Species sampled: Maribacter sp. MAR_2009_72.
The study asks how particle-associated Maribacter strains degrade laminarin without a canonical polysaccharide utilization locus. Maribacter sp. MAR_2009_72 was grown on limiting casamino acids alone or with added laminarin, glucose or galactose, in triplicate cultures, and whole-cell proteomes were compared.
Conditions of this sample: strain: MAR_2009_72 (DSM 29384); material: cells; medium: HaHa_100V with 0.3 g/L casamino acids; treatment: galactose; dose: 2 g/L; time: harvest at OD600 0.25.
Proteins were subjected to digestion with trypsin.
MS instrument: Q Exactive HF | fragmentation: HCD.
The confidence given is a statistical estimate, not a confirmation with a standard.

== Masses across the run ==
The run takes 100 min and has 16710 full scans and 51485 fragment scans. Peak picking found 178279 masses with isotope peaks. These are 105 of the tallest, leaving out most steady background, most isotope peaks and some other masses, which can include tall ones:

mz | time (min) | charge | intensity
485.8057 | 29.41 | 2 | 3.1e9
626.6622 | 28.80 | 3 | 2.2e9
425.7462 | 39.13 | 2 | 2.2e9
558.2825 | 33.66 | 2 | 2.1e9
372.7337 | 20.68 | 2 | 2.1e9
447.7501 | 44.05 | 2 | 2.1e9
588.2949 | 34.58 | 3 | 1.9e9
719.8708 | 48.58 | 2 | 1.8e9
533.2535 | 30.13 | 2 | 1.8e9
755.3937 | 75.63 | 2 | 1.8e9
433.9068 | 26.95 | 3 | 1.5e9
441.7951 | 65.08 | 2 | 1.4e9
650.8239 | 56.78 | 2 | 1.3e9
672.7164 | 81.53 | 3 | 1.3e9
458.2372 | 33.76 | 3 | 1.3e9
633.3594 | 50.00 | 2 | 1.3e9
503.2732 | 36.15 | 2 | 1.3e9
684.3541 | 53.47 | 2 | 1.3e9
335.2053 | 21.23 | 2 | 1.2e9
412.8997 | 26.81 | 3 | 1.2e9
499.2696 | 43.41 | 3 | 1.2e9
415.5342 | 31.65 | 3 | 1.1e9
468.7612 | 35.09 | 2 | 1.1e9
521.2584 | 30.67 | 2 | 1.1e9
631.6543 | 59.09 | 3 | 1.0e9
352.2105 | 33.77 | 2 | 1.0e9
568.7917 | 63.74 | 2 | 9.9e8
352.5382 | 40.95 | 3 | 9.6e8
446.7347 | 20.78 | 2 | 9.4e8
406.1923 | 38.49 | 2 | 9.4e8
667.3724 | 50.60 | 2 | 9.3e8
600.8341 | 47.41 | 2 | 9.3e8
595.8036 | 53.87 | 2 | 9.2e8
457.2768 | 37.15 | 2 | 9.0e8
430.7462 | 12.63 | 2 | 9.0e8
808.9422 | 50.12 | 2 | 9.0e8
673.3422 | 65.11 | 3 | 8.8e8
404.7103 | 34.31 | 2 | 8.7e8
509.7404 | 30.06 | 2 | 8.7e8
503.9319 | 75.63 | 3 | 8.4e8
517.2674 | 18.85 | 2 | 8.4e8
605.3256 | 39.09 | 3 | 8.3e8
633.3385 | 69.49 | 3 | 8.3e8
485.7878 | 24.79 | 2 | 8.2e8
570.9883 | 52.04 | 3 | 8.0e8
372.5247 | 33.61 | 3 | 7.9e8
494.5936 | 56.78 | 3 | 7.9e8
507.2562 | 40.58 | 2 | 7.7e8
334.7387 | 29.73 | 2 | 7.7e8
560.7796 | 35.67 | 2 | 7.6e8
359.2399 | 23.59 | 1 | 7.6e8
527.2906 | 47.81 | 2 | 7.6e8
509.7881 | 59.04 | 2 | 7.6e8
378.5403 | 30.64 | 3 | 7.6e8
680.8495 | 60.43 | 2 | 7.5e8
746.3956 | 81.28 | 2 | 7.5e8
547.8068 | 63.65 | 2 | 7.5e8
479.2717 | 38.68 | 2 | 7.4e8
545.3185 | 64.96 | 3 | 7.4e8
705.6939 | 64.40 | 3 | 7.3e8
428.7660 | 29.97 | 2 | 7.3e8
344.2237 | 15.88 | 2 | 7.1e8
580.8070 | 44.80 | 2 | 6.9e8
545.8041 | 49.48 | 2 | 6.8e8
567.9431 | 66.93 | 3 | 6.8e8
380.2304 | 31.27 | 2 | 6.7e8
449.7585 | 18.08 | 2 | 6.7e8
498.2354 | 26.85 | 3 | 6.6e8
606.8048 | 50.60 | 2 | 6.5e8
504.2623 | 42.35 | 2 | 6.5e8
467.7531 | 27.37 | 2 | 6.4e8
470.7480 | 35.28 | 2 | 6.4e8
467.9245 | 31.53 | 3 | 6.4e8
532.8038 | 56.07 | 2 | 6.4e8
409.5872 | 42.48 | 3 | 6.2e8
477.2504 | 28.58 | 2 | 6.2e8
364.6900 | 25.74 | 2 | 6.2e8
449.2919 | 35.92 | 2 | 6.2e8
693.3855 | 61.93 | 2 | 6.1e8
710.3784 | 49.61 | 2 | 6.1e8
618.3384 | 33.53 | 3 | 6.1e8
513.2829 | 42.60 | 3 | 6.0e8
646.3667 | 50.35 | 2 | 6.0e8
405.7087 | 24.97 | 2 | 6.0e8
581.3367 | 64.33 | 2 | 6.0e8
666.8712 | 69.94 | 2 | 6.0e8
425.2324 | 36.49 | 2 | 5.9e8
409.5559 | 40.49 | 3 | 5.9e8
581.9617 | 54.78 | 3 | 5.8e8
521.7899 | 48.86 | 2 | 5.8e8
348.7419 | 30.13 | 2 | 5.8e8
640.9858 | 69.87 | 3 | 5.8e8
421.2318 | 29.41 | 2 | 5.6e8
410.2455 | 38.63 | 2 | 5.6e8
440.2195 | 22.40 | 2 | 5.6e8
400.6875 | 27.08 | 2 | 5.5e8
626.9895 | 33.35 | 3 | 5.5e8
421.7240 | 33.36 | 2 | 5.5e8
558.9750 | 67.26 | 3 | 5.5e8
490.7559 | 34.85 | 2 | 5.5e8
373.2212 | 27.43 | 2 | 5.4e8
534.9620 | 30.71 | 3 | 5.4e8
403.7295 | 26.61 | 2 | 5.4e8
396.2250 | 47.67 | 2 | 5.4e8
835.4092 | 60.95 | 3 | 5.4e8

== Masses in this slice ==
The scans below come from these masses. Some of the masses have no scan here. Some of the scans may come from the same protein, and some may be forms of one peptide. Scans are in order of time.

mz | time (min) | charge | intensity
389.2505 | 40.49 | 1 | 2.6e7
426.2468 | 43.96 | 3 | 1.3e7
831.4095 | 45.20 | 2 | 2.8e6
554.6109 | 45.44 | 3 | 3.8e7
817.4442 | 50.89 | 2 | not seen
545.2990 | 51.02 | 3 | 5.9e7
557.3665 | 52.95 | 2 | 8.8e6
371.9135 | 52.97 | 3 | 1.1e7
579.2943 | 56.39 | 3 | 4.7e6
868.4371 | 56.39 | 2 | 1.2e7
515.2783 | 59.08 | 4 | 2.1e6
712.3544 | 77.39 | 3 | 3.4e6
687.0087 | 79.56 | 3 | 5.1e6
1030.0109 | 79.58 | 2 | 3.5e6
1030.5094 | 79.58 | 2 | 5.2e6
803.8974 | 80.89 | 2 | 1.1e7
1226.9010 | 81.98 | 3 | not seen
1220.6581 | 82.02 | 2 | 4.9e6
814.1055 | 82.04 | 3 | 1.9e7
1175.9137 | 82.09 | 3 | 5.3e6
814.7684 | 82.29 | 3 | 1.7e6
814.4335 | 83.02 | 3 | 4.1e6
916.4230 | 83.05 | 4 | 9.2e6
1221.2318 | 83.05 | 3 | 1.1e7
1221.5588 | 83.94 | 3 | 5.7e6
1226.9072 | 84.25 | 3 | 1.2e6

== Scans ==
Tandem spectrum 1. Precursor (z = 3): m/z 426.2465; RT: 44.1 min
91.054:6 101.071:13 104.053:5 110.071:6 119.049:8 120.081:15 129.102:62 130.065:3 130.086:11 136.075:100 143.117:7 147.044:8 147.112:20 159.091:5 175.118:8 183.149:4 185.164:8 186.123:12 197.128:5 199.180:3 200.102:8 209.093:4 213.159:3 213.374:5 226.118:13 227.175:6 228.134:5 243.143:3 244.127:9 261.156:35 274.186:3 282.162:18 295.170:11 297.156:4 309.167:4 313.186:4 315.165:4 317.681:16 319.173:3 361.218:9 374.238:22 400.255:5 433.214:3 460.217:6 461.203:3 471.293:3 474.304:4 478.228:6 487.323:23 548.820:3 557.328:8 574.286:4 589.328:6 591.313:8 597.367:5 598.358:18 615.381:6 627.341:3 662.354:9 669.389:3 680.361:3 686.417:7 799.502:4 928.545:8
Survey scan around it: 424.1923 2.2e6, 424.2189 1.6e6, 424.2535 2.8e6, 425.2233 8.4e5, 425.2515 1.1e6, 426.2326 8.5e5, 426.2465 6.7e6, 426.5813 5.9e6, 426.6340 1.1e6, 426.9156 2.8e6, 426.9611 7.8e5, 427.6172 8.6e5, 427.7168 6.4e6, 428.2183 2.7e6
Ion assignments:
imm(Y): 136.075
y1-H2O: 129.102
y2: 261.156
y4: 487.323
y3: 374.238
y1: 147.112
y5-NH3: 598.358
imm(Q): 101.071
int GK: 186.123
y1-NH3: 130.086
y2-NH3: 244.127
b6: 662.354
y8: 928.545
b5: 591.313
int AQ: 200.102
y6: 686.417
b4: 478.228
b4-H2O: 460.217
y5: 615.381
int LL: 227.175
y7^2: 400.255
int LN: 228.134
int GKE-H2O: 297.156
int GKE: 315.165
int LAQ: 313.186
b5-NH3: 574.286
y7: 799.502
y6-NH3: 669.389
y10-NH3^2: 548.820
b4-NH3: 461.203
y2-H2O: 243.143
int LL-CO: 199.180
Suggested sequence: YGKELAQLLNK
Conf.: firm, 99%

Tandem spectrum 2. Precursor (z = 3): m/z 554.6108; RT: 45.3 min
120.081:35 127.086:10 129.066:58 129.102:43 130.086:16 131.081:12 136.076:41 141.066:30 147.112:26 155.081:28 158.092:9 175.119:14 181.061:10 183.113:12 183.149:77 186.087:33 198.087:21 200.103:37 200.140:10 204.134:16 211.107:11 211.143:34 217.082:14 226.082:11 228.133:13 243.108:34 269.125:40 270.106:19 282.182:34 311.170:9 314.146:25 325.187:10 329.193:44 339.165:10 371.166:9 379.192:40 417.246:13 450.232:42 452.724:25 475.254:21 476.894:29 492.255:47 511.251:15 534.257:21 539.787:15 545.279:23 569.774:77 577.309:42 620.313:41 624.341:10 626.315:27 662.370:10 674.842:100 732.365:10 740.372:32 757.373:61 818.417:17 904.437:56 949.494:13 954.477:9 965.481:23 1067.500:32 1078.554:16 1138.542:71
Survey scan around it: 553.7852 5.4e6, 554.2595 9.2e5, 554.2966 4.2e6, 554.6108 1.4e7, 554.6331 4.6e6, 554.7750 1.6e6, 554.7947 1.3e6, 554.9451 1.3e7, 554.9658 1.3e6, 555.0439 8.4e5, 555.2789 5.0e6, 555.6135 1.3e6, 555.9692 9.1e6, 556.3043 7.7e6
Ion assignments:
y11^2: 674.842
int PI-CO: 183.149
y9^2: 569.774
y9: 1138.542
y6: 757.373
b2: 129.066
y7: 904.437
y4: 492.255
y3: 329.193
b7-H2O: 577.309
imm(Y): 136.076
y5: 620.313
y6^2: 379.192
b3: 200.103
imm(F): 120.081
int GAN: 243.108
int PI: 211.143
int PIA: 282.182
int AN: 186.087
y8: 1067.500
b8-H2O: 740.372
int PG: 155.081
y10^2: 626.315
y7^2: 452.724
b4: 314.146
y8^2: 534.257
y1: 175.119
int PG-CO: 127.086
int NPI: 325.187
y1-NH3: 158.092
Suggested sequence: AGANPIAYFHQYPGR
Conf.: firm, 99%

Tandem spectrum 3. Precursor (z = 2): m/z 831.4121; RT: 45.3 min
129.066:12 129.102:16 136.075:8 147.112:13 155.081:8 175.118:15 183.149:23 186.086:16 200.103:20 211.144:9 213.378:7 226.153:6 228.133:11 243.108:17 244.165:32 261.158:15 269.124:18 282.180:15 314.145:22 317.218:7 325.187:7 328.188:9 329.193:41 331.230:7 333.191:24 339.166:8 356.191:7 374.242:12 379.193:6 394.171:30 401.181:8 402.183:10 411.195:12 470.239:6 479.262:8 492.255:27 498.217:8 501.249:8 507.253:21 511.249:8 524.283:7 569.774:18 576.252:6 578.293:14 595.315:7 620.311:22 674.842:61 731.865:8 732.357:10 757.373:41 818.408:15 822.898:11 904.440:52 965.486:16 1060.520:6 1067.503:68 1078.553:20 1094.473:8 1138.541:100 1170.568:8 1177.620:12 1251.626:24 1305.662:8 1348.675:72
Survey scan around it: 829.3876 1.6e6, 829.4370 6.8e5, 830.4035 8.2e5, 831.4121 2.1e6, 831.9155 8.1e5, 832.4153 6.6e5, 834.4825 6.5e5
Same neutral mass as scan 2, in a different charge state and at about the same time. Shared peaks include that scan's y4, y5, y6, y7, y8, y9, y9^2 and y11^2.
Ion assignments:
y9: 1138.541
y11: 1348.675
y8: 1067.503
y11^2: 674.842
y7: 904.440
y3: 329.193
y6: 757.373
b5-NH3: 394.171
y4: 492.255
y10: 1251.626
int PI-CO: 183.149
y5: 620.311
b4: 314.145
b6-NH3: 507.253
b3: 200.103
y9^2: 569.774
int GAN: 243.108
int AN: 186.086
int PIA: 282.180
y1: 175.118
b7-NH3: 578.293
b5: 411.195
b2: 129.066
precursor-NH3^2: 822.898
int PI: 211.144
imm(Y): 136.075
y12^2: 731.865
int PG: 155.081
b11: 1170.568
b7: 595.315
int NPI: 325.187
b6: 524.283
int YFHQ: 576.252
Suggested sequence: AGANPIAYFHQYPGR
Conf.: firm, 99%

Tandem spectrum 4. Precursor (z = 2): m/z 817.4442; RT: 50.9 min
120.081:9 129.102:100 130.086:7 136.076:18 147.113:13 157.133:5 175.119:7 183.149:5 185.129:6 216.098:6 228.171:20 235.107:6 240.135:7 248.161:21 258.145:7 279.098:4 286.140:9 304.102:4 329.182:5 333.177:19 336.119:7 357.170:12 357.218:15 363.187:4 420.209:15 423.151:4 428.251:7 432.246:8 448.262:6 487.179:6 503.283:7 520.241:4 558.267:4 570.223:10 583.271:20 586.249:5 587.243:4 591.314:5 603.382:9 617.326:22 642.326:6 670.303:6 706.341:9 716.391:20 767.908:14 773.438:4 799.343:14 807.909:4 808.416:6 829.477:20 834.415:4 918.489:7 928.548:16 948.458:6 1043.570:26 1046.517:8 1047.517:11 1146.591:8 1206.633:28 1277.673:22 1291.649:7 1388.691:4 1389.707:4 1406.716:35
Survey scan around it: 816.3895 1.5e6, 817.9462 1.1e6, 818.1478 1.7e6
Ion assignments:
y1-H2O: 129.102
y13: 1406.716
y11: 1206.633
y10: 1043.570
y6: 617.326
y12: 1277.673
y8: 829.477
y7: 716.391
b2: 228.171
y3: 333.177
imm(Y): 136.076
y9: 928.548
y14^2: 767.908
y1: 147.113
int VGE: 286.140
b6: 706.341
y4: 432.246
y1-NH3: 130.086
y2-H2O: 258.145
y5: 503.283
b4: 428.251
b8: 918.489
int AY: 235.107
b5: 591.314
int KEA: 329.182
int YD: 279.098
Suggested sequence: VKEAYDVIVNAVGEK
Conf.: firm, 99%

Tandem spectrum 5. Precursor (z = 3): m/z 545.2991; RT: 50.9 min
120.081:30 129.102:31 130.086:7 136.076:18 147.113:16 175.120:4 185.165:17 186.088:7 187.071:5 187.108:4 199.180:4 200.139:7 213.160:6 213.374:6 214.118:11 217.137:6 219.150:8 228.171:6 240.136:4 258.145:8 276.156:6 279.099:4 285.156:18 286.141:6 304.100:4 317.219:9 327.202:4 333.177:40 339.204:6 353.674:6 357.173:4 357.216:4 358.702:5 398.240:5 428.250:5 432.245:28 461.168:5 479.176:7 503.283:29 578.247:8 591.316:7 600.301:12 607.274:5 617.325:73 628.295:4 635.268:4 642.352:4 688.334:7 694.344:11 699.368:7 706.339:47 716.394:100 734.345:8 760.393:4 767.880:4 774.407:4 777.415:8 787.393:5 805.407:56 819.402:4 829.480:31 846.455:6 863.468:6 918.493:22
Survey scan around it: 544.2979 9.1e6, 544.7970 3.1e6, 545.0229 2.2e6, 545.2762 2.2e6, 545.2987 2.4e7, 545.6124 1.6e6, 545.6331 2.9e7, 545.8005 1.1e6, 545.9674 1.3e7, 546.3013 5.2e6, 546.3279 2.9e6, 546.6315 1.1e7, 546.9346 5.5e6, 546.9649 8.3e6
Same neutral mass as scan 4, at another charge and at about the same time. The peaks in common include scan 4's b8, y1, y3, y4, y5, y6, y7 and y8.
Ion assignments:
y7: 716.394
y6: 617.325
b7: 805.407
b6: 706.339
y3: 333.177
y1-H2O: 129.102
y8: 829.480
y5: 503.283
y4: 432.245
b8: 918.493
imm(Y): 136.076
int VNA: 285.156
int VI-CO: 185.165
y1: 147.113
y6-NH3: 600.301
int VN: 214.118
a7: 777.415
y2-H2O: 258.145
y1-NH3: 130.086
y7-NH3: 699.368
int NA: 186.088
int EAYD: 479.176
b5: 591.316
b6-H2O: 688.334
int VGE: 286.141
b3-H2O: 339.204
int VI: 213.160
b2: 228.171
b6^2: 353.674
y2: 276.156
y7^2: 358.702
int GE: 187.071
b7-H2O: 787.393
b4: 428.250
int IVNA: 398.240
int IVN: 327.202
b12-H2O^2: 642.352
b3: 357.216
int YD: 279.099
Suggested sequence: VKEAYDVIVNAVGEK
Conf.: firm, 99%

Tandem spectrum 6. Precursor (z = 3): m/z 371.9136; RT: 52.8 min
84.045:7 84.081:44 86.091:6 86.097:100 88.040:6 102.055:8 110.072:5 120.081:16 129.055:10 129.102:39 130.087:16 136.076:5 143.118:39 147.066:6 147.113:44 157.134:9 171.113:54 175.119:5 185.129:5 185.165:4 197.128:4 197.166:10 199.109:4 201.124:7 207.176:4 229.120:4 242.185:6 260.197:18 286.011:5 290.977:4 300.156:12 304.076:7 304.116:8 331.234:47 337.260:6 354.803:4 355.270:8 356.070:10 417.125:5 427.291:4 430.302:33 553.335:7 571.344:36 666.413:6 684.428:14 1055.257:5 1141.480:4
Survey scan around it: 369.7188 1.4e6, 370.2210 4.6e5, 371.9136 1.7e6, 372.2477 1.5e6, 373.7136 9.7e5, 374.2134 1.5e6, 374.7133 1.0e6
Ion assignments:
imm(L/I): 86.097
int VA: 171.113
y3: 331.234
imm(K-NH3): 84.081
y1: 147.113
int VA-CO: 143.118
y1-H2O: 129.102
b5: 571.344
y4: 430.302
y2: 260.197
y1-NH3: 130.087
b6: 684.428
int AL-CO: 157.134
b3: 355.270
int DL-CO: 201.124
b5-H2O: 553.335
b2: 242.185
imm(D): 88.040
b3-H2O: 337.260
b6-H2O: 666.413
int AL: 185.129
int DL: 229.120
Suggested sequence: KLLTDLVALK
Conf.: firm, 99%

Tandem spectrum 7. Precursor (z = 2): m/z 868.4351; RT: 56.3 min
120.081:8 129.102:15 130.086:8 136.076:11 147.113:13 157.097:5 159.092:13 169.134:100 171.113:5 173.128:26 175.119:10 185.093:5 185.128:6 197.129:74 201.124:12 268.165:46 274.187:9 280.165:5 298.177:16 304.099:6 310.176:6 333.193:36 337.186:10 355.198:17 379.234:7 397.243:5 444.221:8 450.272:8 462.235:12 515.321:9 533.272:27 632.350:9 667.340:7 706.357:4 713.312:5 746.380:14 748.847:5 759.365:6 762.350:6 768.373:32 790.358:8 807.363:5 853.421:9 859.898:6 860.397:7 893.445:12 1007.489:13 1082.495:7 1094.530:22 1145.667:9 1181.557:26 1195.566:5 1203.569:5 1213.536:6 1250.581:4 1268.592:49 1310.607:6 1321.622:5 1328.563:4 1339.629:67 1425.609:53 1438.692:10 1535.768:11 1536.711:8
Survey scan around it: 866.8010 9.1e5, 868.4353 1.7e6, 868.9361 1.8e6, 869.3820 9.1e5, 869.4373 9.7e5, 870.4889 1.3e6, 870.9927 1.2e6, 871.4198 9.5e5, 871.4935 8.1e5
Ion assignments:
int PV-CO: 169.134
int PV: 197.129
y12: 1339.629
y11: 1268.592
int PVA: 268.165
y2: 333.193
y14^2: 768.373
y4: 533.272
y10: 1181.557
a2: 173.128
y9: 1094.530
int PVAS: 355.198
b3: 298.177
y1-H2O: 129.102
y6: 746.380
y8: 1007.489
imm(W): 159.092
y1: 147.113
y7: 893.445
b2: 201.124
y3: 462.235
y14: 1535.768
y13: 1438.692
y5: 632.350
y3-H2O: 444.221
b5-H2O: 450.272
imm(F): 120.081
y1-NH3: 130.086
b4-H2O: 379.234
y14-H2O^2: 759.365
b4: 397.243
int VA: 171.113
b3-H2O: 280.165
y12-H2O: 1321.622
y11-H2O: 1250.581
Suggested sequence: SLPVASSSNFNVAEWK
Conf.: firm, 99%

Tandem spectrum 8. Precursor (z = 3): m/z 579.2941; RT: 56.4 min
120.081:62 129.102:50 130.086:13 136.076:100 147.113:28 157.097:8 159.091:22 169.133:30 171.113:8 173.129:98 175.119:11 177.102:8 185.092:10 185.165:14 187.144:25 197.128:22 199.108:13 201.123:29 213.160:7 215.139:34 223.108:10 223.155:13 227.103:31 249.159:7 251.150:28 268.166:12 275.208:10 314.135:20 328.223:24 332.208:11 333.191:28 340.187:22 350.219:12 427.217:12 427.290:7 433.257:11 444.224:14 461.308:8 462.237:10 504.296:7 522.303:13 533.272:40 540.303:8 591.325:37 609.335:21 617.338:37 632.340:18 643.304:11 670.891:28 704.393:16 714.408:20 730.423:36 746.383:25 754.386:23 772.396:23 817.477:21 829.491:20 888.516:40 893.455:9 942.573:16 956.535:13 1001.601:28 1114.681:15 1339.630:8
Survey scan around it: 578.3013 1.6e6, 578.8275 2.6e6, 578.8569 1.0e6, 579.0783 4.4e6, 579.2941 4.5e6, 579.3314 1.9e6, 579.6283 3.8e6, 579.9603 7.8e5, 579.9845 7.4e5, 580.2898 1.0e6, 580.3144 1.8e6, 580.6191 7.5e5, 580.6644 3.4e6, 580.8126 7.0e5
The same neutral mass as scan 7, at another charge and at about the same time. Shared peaks include scan 7's y1, y2, y3, y4, y5, y6, y7 and y12.
Ion assignments:
a2: 173.129
imm(F): 120.081
y1-H2O: 129.102
y4: 533.272
b2: 201.123
y2: 333.191
y1: 147.113
y6: 746.383
imm(W): 159.091
y5: 632.340
y3-H2O: 444.224
y1-NH3: 130.086
int PVA: 268.166
y3-NH3^2: 223.108
y3: 462.237
y7: 893.455
y12: 1339.630
Suggested sequence: SLPVASSSNFNVAEWK
Conf.: firm, 99%
Further peaks fit a co-eluting peptide: HLVTASYISPELLALNESVKK (4+, m/z 578.83): b2 251.150, y2 275.208, b3 350.219, y4 461.308, b5 522.303, b6 609.335, y6 704.393, b7 772.396, y7 817.477, y8 888.516, y9 1001.601, y10 1114.681

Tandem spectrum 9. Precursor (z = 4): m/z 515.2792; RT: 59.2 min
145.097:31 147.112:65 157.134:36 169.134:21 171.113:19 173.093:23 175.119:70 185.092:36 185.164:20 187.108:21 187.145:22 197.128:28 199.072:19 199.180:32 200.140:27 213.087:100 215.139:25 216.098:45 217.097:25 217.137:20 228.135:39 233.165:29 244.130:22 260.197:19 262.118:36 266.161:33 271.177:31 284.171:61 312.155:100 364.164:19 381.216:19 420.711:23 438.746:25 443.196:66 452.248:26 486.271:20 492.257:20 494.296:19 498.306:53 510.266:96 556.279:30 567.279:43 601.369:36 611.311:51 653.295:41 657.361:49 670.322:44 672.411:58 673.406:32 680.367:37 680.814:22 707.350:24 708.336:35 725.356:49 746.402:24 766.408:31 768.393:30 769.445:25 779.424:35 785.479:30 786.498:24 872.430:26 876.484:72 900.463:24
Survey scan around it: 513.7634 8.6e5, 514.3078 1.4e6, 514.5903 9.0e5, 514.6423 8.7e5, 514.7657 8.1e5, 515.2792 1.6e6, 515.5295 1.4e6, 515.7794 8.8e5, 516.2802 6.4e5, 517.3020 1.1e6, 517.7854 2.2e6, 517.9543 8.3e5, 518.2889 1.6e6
Ion assignments:
y8: 876.484
y1: 147.112
b2: 216.098
y5: 567.279
y6: 680.367
y7: 779.424
y4: 452.248
y8^2: 438.746
b13^2: 746.402
b2-NH3: 199.072
y3: 381.216
Suggested sequence: TNTALYDKFKPVIDASFK
Conf.: good, 90%

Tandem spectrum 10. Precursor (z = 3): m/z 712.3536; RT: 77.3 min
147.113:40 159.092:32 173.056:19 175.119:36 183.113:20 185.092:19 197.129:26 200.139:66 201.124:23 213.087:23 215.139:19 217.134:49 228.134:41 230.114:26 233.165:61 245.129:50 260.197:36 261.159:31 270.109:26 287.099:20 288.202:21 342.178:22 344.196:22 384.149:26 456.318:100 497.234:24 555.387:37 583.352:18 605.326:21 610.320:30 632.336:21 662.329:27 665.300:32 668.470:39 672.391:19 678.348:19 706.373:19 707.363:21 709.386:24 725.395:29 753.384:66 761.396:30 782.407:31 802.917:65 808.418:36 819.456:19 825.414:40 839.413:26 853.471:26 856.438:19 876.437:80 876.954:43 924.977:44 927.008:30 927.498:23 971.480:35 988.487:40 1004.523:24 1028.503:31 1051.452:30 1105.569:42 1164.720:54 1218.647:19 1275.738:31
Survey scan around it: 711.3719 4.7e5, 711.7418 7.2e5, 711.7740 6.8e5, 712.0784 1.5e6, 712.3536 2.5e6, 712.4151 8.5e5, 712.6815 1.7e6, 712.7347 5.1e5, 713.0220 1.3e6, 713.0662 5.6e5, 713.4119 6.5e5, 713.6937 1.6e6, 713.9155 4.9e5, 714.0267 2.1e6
Ion assignments:
y13^2: 753.384
y14^2: 802.917
y16^2: 924.977
y9: 1105.569
y1: 175.119
y6: 761.396
y5: 662.329
b4: 384.149
y8: 1004.523
int PFV: 344.196
y2: 288.202
b3: 287.099
y10: 1218.647
b2: 173.056
Suggested sequence: DGNPFVTADITKDVMNELR
Conf.: firm, 99%

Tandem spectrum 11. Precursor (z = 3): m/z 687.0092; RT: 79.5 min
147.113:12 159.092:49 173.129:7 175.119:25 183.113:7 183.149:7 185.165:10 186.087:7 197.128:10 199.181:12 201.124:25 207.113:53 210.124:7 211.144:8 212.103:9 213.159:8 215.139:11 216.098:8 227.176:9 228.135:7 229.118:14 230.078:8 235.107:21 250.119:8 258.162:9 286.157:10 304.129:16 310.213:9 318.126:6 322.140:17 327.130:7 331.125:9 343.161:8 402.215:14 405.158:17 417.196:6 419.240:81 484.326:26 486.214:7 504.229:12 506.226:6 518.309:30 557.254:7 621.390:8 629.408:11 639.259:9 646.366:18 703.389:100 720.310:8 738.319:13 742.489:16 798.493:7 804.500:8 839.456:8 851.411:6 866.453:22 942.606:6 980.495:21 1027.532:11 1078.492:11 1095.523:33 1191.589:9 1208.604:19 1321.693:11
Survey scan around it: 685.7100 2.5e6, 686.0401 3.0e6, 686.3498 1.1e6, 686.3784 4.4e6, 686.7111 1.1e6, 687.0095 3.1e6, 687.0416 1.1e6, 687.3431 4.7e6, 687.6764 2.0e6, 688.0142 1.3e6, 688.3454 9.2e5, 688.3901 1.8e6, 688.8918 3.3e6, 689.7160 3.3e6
Ion assignments:
y6: 703.389
y3: 419.240
a2: 207.113
imm(W): 159.092
y9: 1095.523
y4: 518.309
int LD-CO: 201.124
y1: 175.119
y7: 866.453
b2: 235.107
y8: 980.495
y10: 1208.604
y5: 646.366
b3: 322.140
int SMW: 405.158
b3-H2O: 304.129
int LD: 229.118
y3-NH3: 402.215
int SMWV: 504.229
int IL-CO: 199.181
y11: 1321.693
y9-NH3: 1078.492
int VI-CO: 185.165
int WV: 286.157
int VP: 197.128
b5: 639.259
y10-NH3: 1191.589
int IL: 227.176
int WV-CO: 258.162
int LDN: 343.161
int VI: 213.159
int DN: 230.078
y3^2: 210.124
int GQ: 186.087
int QV: 228.135
int MW: 318.126
int LDNY: 506.226
b7: 851.411
int MWV: 417.196
Suggested sequence: AYSMWVILDNYGQVPFR
Conf.: firm, 99%

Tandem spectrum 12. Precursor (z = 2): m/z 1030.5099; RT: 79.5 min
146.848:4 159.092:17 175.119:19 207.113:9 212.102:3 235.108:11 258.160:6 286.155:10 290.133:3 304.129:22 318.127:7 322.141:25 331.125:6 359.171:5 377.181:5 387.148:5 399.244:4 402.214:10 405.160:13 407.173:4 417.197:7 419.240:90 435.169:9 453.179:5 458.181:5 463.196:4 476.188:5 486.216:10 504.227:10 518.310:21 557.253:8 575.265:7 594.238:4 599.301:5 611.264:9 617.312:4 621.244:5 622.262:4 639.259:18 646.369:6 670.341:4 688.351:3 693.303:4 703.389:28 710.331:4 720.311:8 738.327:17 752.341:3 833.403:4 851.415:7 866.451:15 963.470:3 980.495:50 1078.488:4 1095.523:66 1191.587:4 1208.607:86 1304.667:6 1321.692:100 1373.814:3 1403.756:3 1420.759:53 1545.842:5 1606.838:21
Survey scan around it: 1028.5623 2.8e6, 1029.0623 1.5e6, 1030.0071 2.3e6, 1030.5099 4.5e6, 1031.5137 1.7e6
Ion assignments:
y11: 1321.692
y3: 419.240
y10: 1208.607
y9: 1095.523
y12: 1420.759
y8: 980.495
y6: 703.389
b3: 322.141
b3-H2O: 304.129
y4: 518.310
y13: 1606.838
y1: 175.119
b5: 639.259
b6: 738.327
imm(W): 159.092
y7: 866.451
int SMW: 405.160
b2: 235.108
int SMWV: 504.227
int WV: 286.155
y3-NH3: 402.214
a2: 207.113
b4-H2O: 435.169
a5: 611.264
b6-H2O: 720.311
int MW: 318.127
b7: 851.415
int MWV: 417.197
y5: 646.369
int WV-CO: 258.160
y11-NH3: 1304.667
int SMW-H2O: 387.148
b4: 453.179
b5-H2O: 621.244
int NYGQ: 463.196
y10-NH3: 1191.587
a6: 710.331
y9-NH3: 1078.488
b7-H2O: 833.403
int MW-CO: 290.133
y8-NH3: 963.470
Suggested sequence: AYSMWVILDNYGQVPFR picked at isotope +1
Conf.: firm, 99%

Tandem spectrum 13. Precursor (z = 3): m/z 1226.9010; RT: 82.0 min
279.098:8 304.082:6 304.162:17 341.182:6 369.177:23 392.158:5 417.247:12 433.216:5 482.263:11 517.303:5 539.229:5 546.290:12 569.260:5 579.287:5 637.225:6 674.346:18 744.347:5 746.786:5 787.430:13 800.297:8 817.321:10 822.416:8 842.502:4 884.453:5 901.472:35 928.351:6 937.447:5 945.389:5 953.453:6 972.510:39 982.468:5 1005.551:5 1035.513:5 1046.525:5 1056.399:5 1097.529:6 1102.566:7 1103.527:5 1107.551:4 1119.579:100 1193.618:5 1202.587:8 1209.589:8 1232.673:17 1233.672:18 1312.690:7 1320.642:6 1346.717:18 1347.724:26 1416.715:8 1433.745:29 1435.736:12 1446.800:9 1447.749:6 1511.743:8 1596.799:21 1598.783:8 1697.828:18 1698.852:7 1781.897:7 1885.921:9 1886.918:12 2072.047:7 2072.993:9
Ion assignments:
y9: 1119.579
y8: 972.510
y7: 901.472
y12: 1433.745
y11 M+1: 1347.724
y13: 1596.799
y11: 1346.717
y14: 1697.828
y10 M+1: 1233.672
y5: 674.346
y10: 1232.673
y2: 304.162
y6: 787.430
y16 M+1: 1886.918
y4: 546.290
y3: 417.247
b6: 817.321
y16: 1885.921
b2: 279.098
b6-NH3: 800.297
y12-NH3: 1416.715
y15-NH3: 1781.897
y17: 2072.047
y9-NH3: 1102.566
b7-NH3: 928.351
b5-NH3: 637.225
b9-NH3: 1056.399
b7: 945.389
int YFNN: 539.229
int NNY: 392.158
y7-NH3: 884.453
Suggested sequence: DYFNNYQGATM(ox)NGIWSTTYSNIFANLQEIER picked at isotope +2
Conf.: good, 85%
Next best: DYFNNYQGATM(ox)N(deam)GIWSTTYSNIFANLQEIER picked at isotope +1 (speculative, 15%)

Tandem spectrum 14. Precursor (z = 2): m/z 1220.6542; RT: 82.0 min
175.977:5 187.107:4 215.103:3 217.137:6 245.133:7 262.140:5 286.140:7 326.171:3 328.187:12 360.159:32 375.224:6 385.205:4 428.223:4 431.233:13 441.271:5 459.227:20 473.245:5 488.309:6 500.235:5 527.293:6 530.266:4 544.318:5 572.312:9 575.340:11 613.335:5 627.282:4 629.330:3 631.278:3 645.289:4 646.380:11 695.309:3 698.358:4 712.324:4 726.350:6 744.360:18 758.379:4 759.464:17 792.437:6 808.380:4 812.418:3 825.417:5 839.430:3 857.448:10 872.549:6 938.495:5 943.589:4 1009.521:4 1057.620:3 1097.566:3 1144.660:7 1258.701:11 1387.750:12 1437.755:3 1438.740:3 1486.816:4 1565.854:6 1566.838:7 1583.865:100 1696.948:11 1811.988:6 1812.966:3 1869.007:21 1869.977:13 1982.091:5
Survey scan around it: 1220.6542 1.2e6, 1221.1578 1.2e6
Ion assignments:
y15: 1583.865
b3: 360.159
y18: 1869.007
b4: 459.227
b7: 744.360
y7: 759.464
a4: 431.233
y13: 1387.750
int LDV: 328.187
y16: 1696.948
y12: 1258.701
y5: 575.340
y6: 646.380
b8: 857.448
b5: 572.312
b2: 245.133
int LGD: 286.140
y11: 1144.660
y15-NH3: 1566.838
a2: 217.137
y8: 872.549
b7-H2O: 726.350
y4: 488.309
y15^2: 792.437
y17: 1811.988
y3: 375.224
y15-H2O: 1565.854
a5: 544.318
y2: 262.140
y19: 1982.091
int LDVL: 441.271
int DV-CO: 187.107
y9: 943.589
y14: 1486.816
b6: 629.330
y10: 1057.620
b8-H2O: 839.430
int DLP: 326.171
int DV: 215.103
Suggested sequence: MLDVLGDLPVENSNAILASLIDK
Conf.: firm, 99%

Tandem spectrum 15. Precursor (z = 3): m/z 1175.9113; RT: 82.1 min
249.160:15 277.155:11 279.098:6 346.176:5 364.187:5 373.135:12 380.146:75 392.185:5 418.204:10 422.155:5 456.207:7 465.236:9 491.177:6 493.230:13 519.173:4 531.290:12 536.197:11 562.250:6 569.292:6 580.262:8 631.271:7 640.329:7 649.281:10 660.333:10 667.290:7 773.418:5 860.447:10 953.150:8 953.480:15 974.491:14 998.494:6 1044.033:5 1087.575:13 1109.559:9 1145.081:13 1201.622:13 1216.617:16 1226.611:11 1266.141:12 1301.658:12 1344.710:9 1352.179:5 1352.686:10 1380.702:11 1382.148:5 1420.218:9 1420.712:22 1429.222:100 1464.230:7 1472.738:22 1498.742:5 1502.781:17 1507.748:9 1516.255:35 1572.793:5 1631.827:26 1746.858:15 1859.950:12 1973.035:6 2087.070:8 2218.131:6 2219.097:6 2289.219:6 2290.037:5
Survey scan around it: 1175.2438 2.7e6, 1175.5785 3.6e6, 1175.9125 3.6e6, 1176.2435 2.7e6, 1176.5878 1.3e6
Ion assignments:
y26^2: 1429.222
b3: 380.146
y28^2: 1516.255
y14: 1631.827
y27^2: 1472.738
y26-NH3^2: 1420.712
y13: 1502.781
y10: 1216.617
int YL-CO: 249.160
y15: 1746.858
y8: 974.491
y21^2: 1201.622
b4: 493.230
y9: 1087.575
y20^2: 1145.081
y4: 531.290
y16: 1859.950
y23^2: 1301.658
y22^2: 1266.141
y25^2: 1380.702
int YL: 277.155
b6-H2O: 649.281
y3: 418.204
y7: 860.447
y24^2 M+1: 1352.686
y5: 660.333
y28-NH3^2: 1507.748
a4: 465.236
y11: 1344.710
y26-H2O^2: 1420.218
y19^2: 1109.559
y18: 2087.070
b5: 580.262
b6: 667.290
int PGTAE: 456.207
y27-NH3^2: 1464.230
y19: 2218.131
b5-H2O: 562.250
int DY: 279.098
y17: 1973.035
int PGTAEL: 569.292
y18^2: 1044.033
y29^2: 1572.793
y6: 773.418
int YLS: 364.187
y24^2: 1352.179
int DYL: 392.185
int YLS-H2O: 346.176
Suggested sequence: TDYLSSPGTAELAMNLLDEGTKELNSLEINER picked at isotope +2
Conf.: firm, 99%

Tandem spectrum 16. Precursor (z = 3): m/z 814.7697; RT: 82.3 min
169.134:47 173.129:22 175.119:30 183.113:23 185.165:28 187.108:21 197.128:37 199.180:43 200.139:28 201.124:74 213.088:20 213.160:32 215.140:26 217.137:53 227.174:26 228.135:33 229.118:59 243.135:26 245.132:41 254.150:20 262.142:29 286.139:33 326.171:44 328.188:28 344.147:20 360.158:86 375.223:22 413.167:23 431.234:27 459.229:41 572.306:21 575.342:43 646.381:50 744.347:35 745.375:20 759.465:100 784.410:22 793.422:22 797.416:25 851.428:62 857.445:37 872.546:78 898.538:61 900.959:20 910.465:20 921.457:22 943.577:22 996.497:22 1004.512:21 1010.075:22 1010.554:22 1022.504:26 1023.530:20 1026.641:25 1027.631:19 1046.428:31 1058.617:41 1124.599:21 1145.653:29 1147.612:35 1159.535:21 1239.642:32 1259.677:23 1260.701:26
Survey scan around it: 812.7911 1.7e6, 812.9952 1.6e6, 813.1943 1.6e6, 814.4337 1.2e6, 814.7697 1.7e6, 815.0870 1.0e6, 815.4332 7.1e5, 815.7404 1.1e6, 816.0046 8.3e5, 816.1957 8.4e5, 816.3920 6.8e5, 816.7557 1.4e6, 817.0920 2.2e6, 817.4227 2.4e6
Ion assignments:
y7: 759.465
b3: 360.158
y8: 872.546
a2: 217.137
y6: 646.381
int DLP: 326.171
y5: 575.342
y10: 1058.617
b2: 245.132
b4: 459.229
b8: 857.445
b7: 744.347
int LGD: 286.139
y11: 1145.653
y2: 262.142
int LDV: 328.188
a4: 431.234
y12: 1259.677
y9: 943.577
y3: 375.223
y15-NH3^2: 784.410
b5: 572.306
Suggested sequence: MLDVLGDLPVENSN(deam)AILASLIDK picked at isotope +1
Conf.: good, 90%

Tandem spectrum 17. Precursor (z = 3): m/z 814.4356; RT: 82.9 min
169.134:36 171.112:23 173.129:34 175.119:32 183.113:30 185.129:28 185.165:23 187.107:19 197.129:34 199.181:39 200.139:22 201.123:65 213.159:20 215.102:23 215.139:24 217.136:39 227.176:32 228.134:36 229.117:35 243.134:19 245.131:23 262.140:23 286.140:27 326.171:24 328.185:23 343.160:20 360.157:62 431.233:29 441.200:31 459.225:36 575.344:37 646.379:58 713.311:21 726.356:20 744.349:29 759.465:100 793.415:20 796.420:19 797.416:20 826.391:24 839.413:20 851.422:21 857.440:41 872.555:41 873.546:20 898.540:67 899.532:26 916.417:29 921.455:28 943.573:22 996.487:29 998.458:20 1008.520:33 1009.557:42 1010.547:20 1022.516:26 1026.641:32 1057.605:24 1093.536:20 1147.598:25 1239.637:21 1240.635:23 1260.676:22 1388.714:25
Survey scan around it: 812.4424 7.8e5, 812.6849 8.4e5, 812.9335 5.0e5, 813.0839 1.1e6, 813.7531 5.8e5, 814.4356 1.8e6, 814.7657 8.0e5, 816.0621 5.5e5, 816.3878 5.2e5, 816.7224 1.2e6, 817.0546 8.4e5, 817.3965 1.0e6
Against scan 14, the neutral mass is about 0.99 Da heavier. Recurring here: scan 14's b8, y2, y5, y6, y7, y8, y9 and y10. Moved by the same mass: scan 14's y13 to 1388.714.
Ion assignments:
y7: 759.465
b3: 360.157
y6: 646.379
y8: 872.555
b8: 857.440
a2: 217.136
y5: 575.344
b4: 459.225
int PVEN(deam): 441.200
b7: 744.349
a4: 431.233
int LGD: 286.140
y13: 1388.714
y10: 1057.605
int DLP: 326.171
b2: 245.131
y2: 262.140
int LDV: 328.185
y9: 943.573
b7-H2O: 726.356
Suggested sequence: MLDVLGDLPVEN(deam)SNAILASLIDK
Conf.: fair, 65%
Next best: MLDVLGDLPVENSNAILASLIDK picked at isotope +1 (speculative, 15%); MLDVLGDLPVENSN(deam)AILASLIDK (speculative, 10%)

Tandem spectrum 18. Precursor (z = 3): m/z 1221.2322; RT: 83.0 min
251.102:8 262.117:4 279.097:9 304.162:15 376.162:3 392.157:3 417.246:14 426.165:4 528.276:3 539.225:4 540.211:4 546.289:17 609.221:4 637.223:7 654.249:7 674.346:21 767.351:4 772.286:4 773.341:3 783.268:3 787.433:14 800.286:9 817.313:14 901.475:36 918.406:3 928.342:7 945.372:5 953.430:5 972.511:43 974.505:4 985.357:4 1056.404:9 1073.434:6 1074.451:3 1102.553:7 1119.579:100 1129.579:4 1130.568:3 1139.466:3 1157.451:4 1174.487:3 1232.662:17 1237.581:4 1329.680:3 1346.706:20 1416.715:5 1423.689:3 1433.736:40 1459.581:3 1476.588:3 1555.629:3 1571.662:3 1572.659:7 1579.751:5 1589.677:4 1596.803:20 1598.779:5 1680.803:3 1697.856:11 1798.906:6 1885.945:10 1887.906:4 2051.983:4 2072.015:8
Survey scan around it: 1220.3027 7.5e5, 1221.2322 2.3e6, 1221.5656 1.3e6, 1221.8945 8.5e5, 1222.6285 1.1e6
Ion assignments:
y9: 1119.579
y8: 972.511
y12: 1433.736
y7: 901.475
y5: 674.346
y13: 1596.803
y11: 1346.706
y10: 1232.662
y4: 546.289
y2: 304.162
b6: 817.313
y3: 417.246
y6: 787.433
y14: 1697.856
y16: 1885.945
b2: 279.097
b6-NH3: 800.286
b9-NH3: 1056.404
a2: 251.102
y17: 2072.015
b5: 654.249
b5-NH3: 637.223
b7-NH3: 928.342
y9-NH3: 1102.553
b14-NH3: 1572.659
b9: 1073.434
y15: 1798.906
b7: 945.372
y12-NH3: 1416.715
b10-NH3: 1157.451
b14: 1589.677
int YFNN: 539.225
b8-NH3: 985.357
int FN: 262.117
b3: 426.165
b4: 540.211
b13: 1476.588
int FNN: 376.162
b10: 1174.487
y11-NH3: 1329.680
int NNY: 392.157
y14-NH3: 1680.803
y4-H2O: 528.276
b14-H2O: 1571.662
Suggested sequence: DYFNNYQGATMNGIWSTTYSNIFANLQEIER picked at isotope +1
Conf.: firm, 99%

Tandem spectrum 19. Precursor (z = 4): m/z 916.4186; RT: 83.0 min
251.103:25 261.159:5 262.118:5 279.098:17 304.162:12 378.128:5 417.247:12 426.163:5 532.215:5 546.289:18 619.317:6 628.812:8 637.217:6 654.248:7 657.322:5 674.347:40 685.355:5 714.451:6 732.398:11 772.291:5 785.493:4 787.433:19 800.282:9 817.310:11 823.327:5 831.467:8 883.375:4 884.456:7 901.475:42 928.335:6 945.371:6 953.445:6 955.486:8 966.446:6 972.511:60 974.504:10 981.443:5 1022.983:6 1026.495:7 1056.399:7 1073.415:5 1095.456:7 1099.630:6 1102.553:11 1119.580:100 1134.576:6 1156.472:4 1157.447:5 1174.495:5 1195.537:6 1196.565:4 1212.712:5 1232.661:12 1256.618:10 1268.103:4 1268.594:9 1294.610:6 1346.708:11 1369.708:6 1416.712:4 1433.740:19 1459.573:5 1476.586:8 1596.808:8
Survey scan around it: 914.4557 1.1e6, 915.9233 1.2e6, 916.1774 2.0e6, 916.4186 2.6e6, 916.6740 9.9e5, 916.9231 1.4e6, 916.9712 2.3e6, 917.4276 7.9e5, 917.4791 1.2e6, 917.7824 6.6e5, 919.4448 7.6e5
Ion assignments:
y9: 1119.580
y8: 972.511
y7: 901.475
y5: 674.347
a2: 251.103
y12: 1433.740
y6: 787.433
y4: 546.289
b2: 279.098
y10: 1232.661
y3: 417.247
y2: 304.162
y9-NH3: 1102.553
b6: 817.310
y11: 1346.708
b6-NH3: 800.282
y13: 1596.808
y8-NH3: 955.486
y7-NH3: 884.456
b9-NH3: 1056.399
b5: 654.248
b7: 945.371
b10-NH3: 1157.447
y5-NH3: 657.322
int FN: 262.118
int IF: 261.159
b3: 426.163
b13-H2O: 1459.573
b10-H2O: 1156.472
y12-NH3: 1416.712
Suggested sequence: DYFNNYQGATMN(deam)GIWSTTYSNIFANLQEIER picked at isotope +1
Conf.: fair, 65%
Next best: DYFNNYQGATMNGIWSTTYSNIFANLQEIER picked at isotope +2 (speculative, 25%)

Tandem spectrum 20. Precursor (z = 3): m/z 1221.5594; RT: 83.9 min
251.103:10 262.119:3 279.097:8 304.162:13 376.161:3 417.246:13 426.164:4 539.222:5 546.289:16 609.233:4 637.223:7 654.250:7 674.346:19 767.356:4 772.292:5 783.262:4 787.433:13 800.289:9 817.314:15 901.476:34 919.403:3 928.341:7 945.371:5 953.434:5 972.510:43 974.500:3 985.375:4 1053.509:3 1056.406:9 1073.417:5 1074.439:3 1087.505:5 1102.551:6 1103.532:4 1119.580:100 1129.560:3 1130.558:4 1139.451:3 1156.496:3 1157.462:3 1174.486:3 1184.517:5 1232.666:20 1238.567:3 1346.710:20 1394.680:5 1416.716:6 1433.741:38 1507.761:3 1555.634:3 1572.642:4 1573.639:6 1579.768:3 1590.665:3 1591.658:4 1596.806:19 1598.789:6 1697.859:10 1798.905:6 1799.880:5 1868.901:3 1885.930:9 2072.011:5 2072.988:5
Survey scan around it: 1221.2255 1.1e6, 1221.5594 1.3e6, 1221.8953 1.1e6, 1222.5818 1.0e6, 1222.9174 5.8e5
Ion assignments:
y9: 1119.580
y8: 972.510
y12: 1433.741
y7: 901.476
y11: 1346.710
y10: 1232.666
y5: 674.346
y13: 1596.806
y4: 546.289
b6: 817.314
y2: 304.162
y6: 787.433
y3: 417.246
a2: 251.103
y14: 1697.859
b6-NH3: 800.289
b9-NH3: 1056.406
y16: 1885.930
b2: 279.097
b5-NH3: 637.223
b5: 654.250
b7-NH3: 928.341
y12-NH3: 1416.716
y15: 1798.905
y9-NH3: 1102.551
b14-NH3: 1573.639
y17: 2072.011
b7: 945.371
int YFNN: 539.222
b14-H2O: 1572.642
b3: 426.164
b14 M+1: 1591.658
b8-NH3: 985.375
b14: 1590.665
b10-NH3: 1157.462
y16-NH3: 1868.901
int FN: 262.119
y13-NH3: 1579.768
int FNN: 376.161
b10: 1174.486
Suggested sequence: DYFNNYQGATMN(deam)GIWSTTYSNIFANLQEIER picked at isotope +1
Conf.: good, 90%

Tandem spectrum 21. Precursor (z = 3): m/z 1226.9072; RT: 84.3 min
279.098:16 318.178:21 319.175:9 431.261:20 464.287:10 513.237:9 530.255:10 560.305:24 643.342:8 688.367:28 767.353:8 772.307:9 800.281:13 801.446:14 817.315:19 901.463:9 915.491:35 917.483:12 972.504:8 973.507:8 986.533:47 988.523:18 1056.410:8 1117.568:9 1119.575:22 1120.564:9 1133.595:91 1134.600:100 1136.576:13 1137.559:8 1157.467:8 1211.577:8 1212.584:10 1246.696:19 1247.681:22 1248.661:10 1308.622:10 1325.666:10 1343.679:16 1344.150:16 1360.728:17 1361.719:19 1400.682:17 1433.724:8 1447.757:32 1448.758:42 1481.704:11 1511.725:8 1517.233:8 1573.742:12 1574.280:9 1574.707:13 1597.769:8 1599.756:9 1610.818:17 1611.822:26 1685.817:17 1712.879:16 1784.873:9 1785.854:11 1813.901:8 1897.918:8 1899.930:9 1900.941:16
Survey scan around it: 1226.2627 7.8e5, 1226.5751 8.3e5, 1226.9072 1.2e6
Ion assignments:
y9: 1119.575
b6: 817.315
b2: 279.098
b6-NH3: 800.281
y7: 901.463
y12: 1433.724
b9-NH3: 1056.410
b10-NH3: 1157.467
y8 M+1: 973.507
y8: 972.504
Suggested sequence: DYFNNYQGATM(ox)NGIWSTTYSNIFANLQEIER picked at isotope +2
Conf.: speculative, 35%
Next best: DYFNNYQGATM(ox)N(deam)GIWSTTYSNIFANLQEIER picked at isotope +1 (speculative, 20%)

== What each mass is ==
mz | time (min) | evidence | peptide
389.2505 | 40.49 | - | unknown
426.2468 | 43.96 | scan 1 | YGKELAQLLNK
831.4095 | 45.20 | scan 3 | AGANPIAYFHQYPGR
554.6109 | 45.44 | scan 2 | AGANPIAYFHQYPGR
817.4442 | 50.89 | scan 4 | VKEAYDVIVNAVGEK
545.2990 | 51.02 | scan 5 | VKEAYDVIVNAVGEK
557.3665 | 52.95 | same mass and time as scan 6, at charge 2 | KLLTDLVALK
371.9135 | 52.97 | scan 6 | KLLTDLVALK
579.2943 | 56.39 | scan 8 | SLPVASSSNFNVAEWK
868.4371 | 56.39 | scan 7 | SLPVASSSNFNVAEWK
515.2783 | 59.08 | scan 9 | TNTALYDKFKPVIDASFK
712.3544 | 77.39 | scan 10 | DGNPFVTADITKDVMNELR
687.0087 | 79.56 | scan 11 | AYSMWVILDNYGQVPFR
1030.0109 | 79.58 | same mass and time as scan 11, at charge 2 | AYSMWVILDNYGQVPFR
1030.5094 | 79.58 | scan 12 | AYSMWVILDNYGQVPFR picked at isotope +1
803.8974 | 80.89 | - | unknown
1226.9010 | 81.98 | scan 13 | DYFNNYQGATM(ox)NGIWSTTYSNIFANLQEIER picked at isotope +2
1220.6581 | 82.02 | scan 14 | MLDVLGDLPVENSNAILASLIDK
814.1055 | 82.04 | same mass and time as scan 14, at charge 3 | MLDVLGDLPVENSNAILASLIDK
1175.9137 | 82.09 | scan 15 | TDYLSSPGTAELAMNLLDEGTKELNSLEINER picked at isotope +2
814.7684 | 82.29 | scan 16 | MLDVLGDLPVENSN(deam)AILASLIDK picked at isotope +1
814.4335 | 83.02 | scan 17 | MLDVLGDLPVEN(deam)SNAILASLIDK (modification uncertain)
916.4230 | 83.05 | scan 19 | DYFNNYQGATMN(deam)GIWSTTYSNIFANLQEIER picked at isotope +1 (uncertain)
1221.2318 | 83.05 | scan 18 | DYFNNYQGATMNGIWSTTYSNIFANLQEIER picked at isotope +1
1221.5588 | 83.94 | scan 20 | DYFNNYQGATMN(deam)GIWSTTYSNIFANLQEIER picked at isotope +1
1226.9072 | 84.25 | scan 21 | DYFNNYQGATM(ox)NGIWSTTYSNIFANLQEIER picked at isotope +2 (only a guess)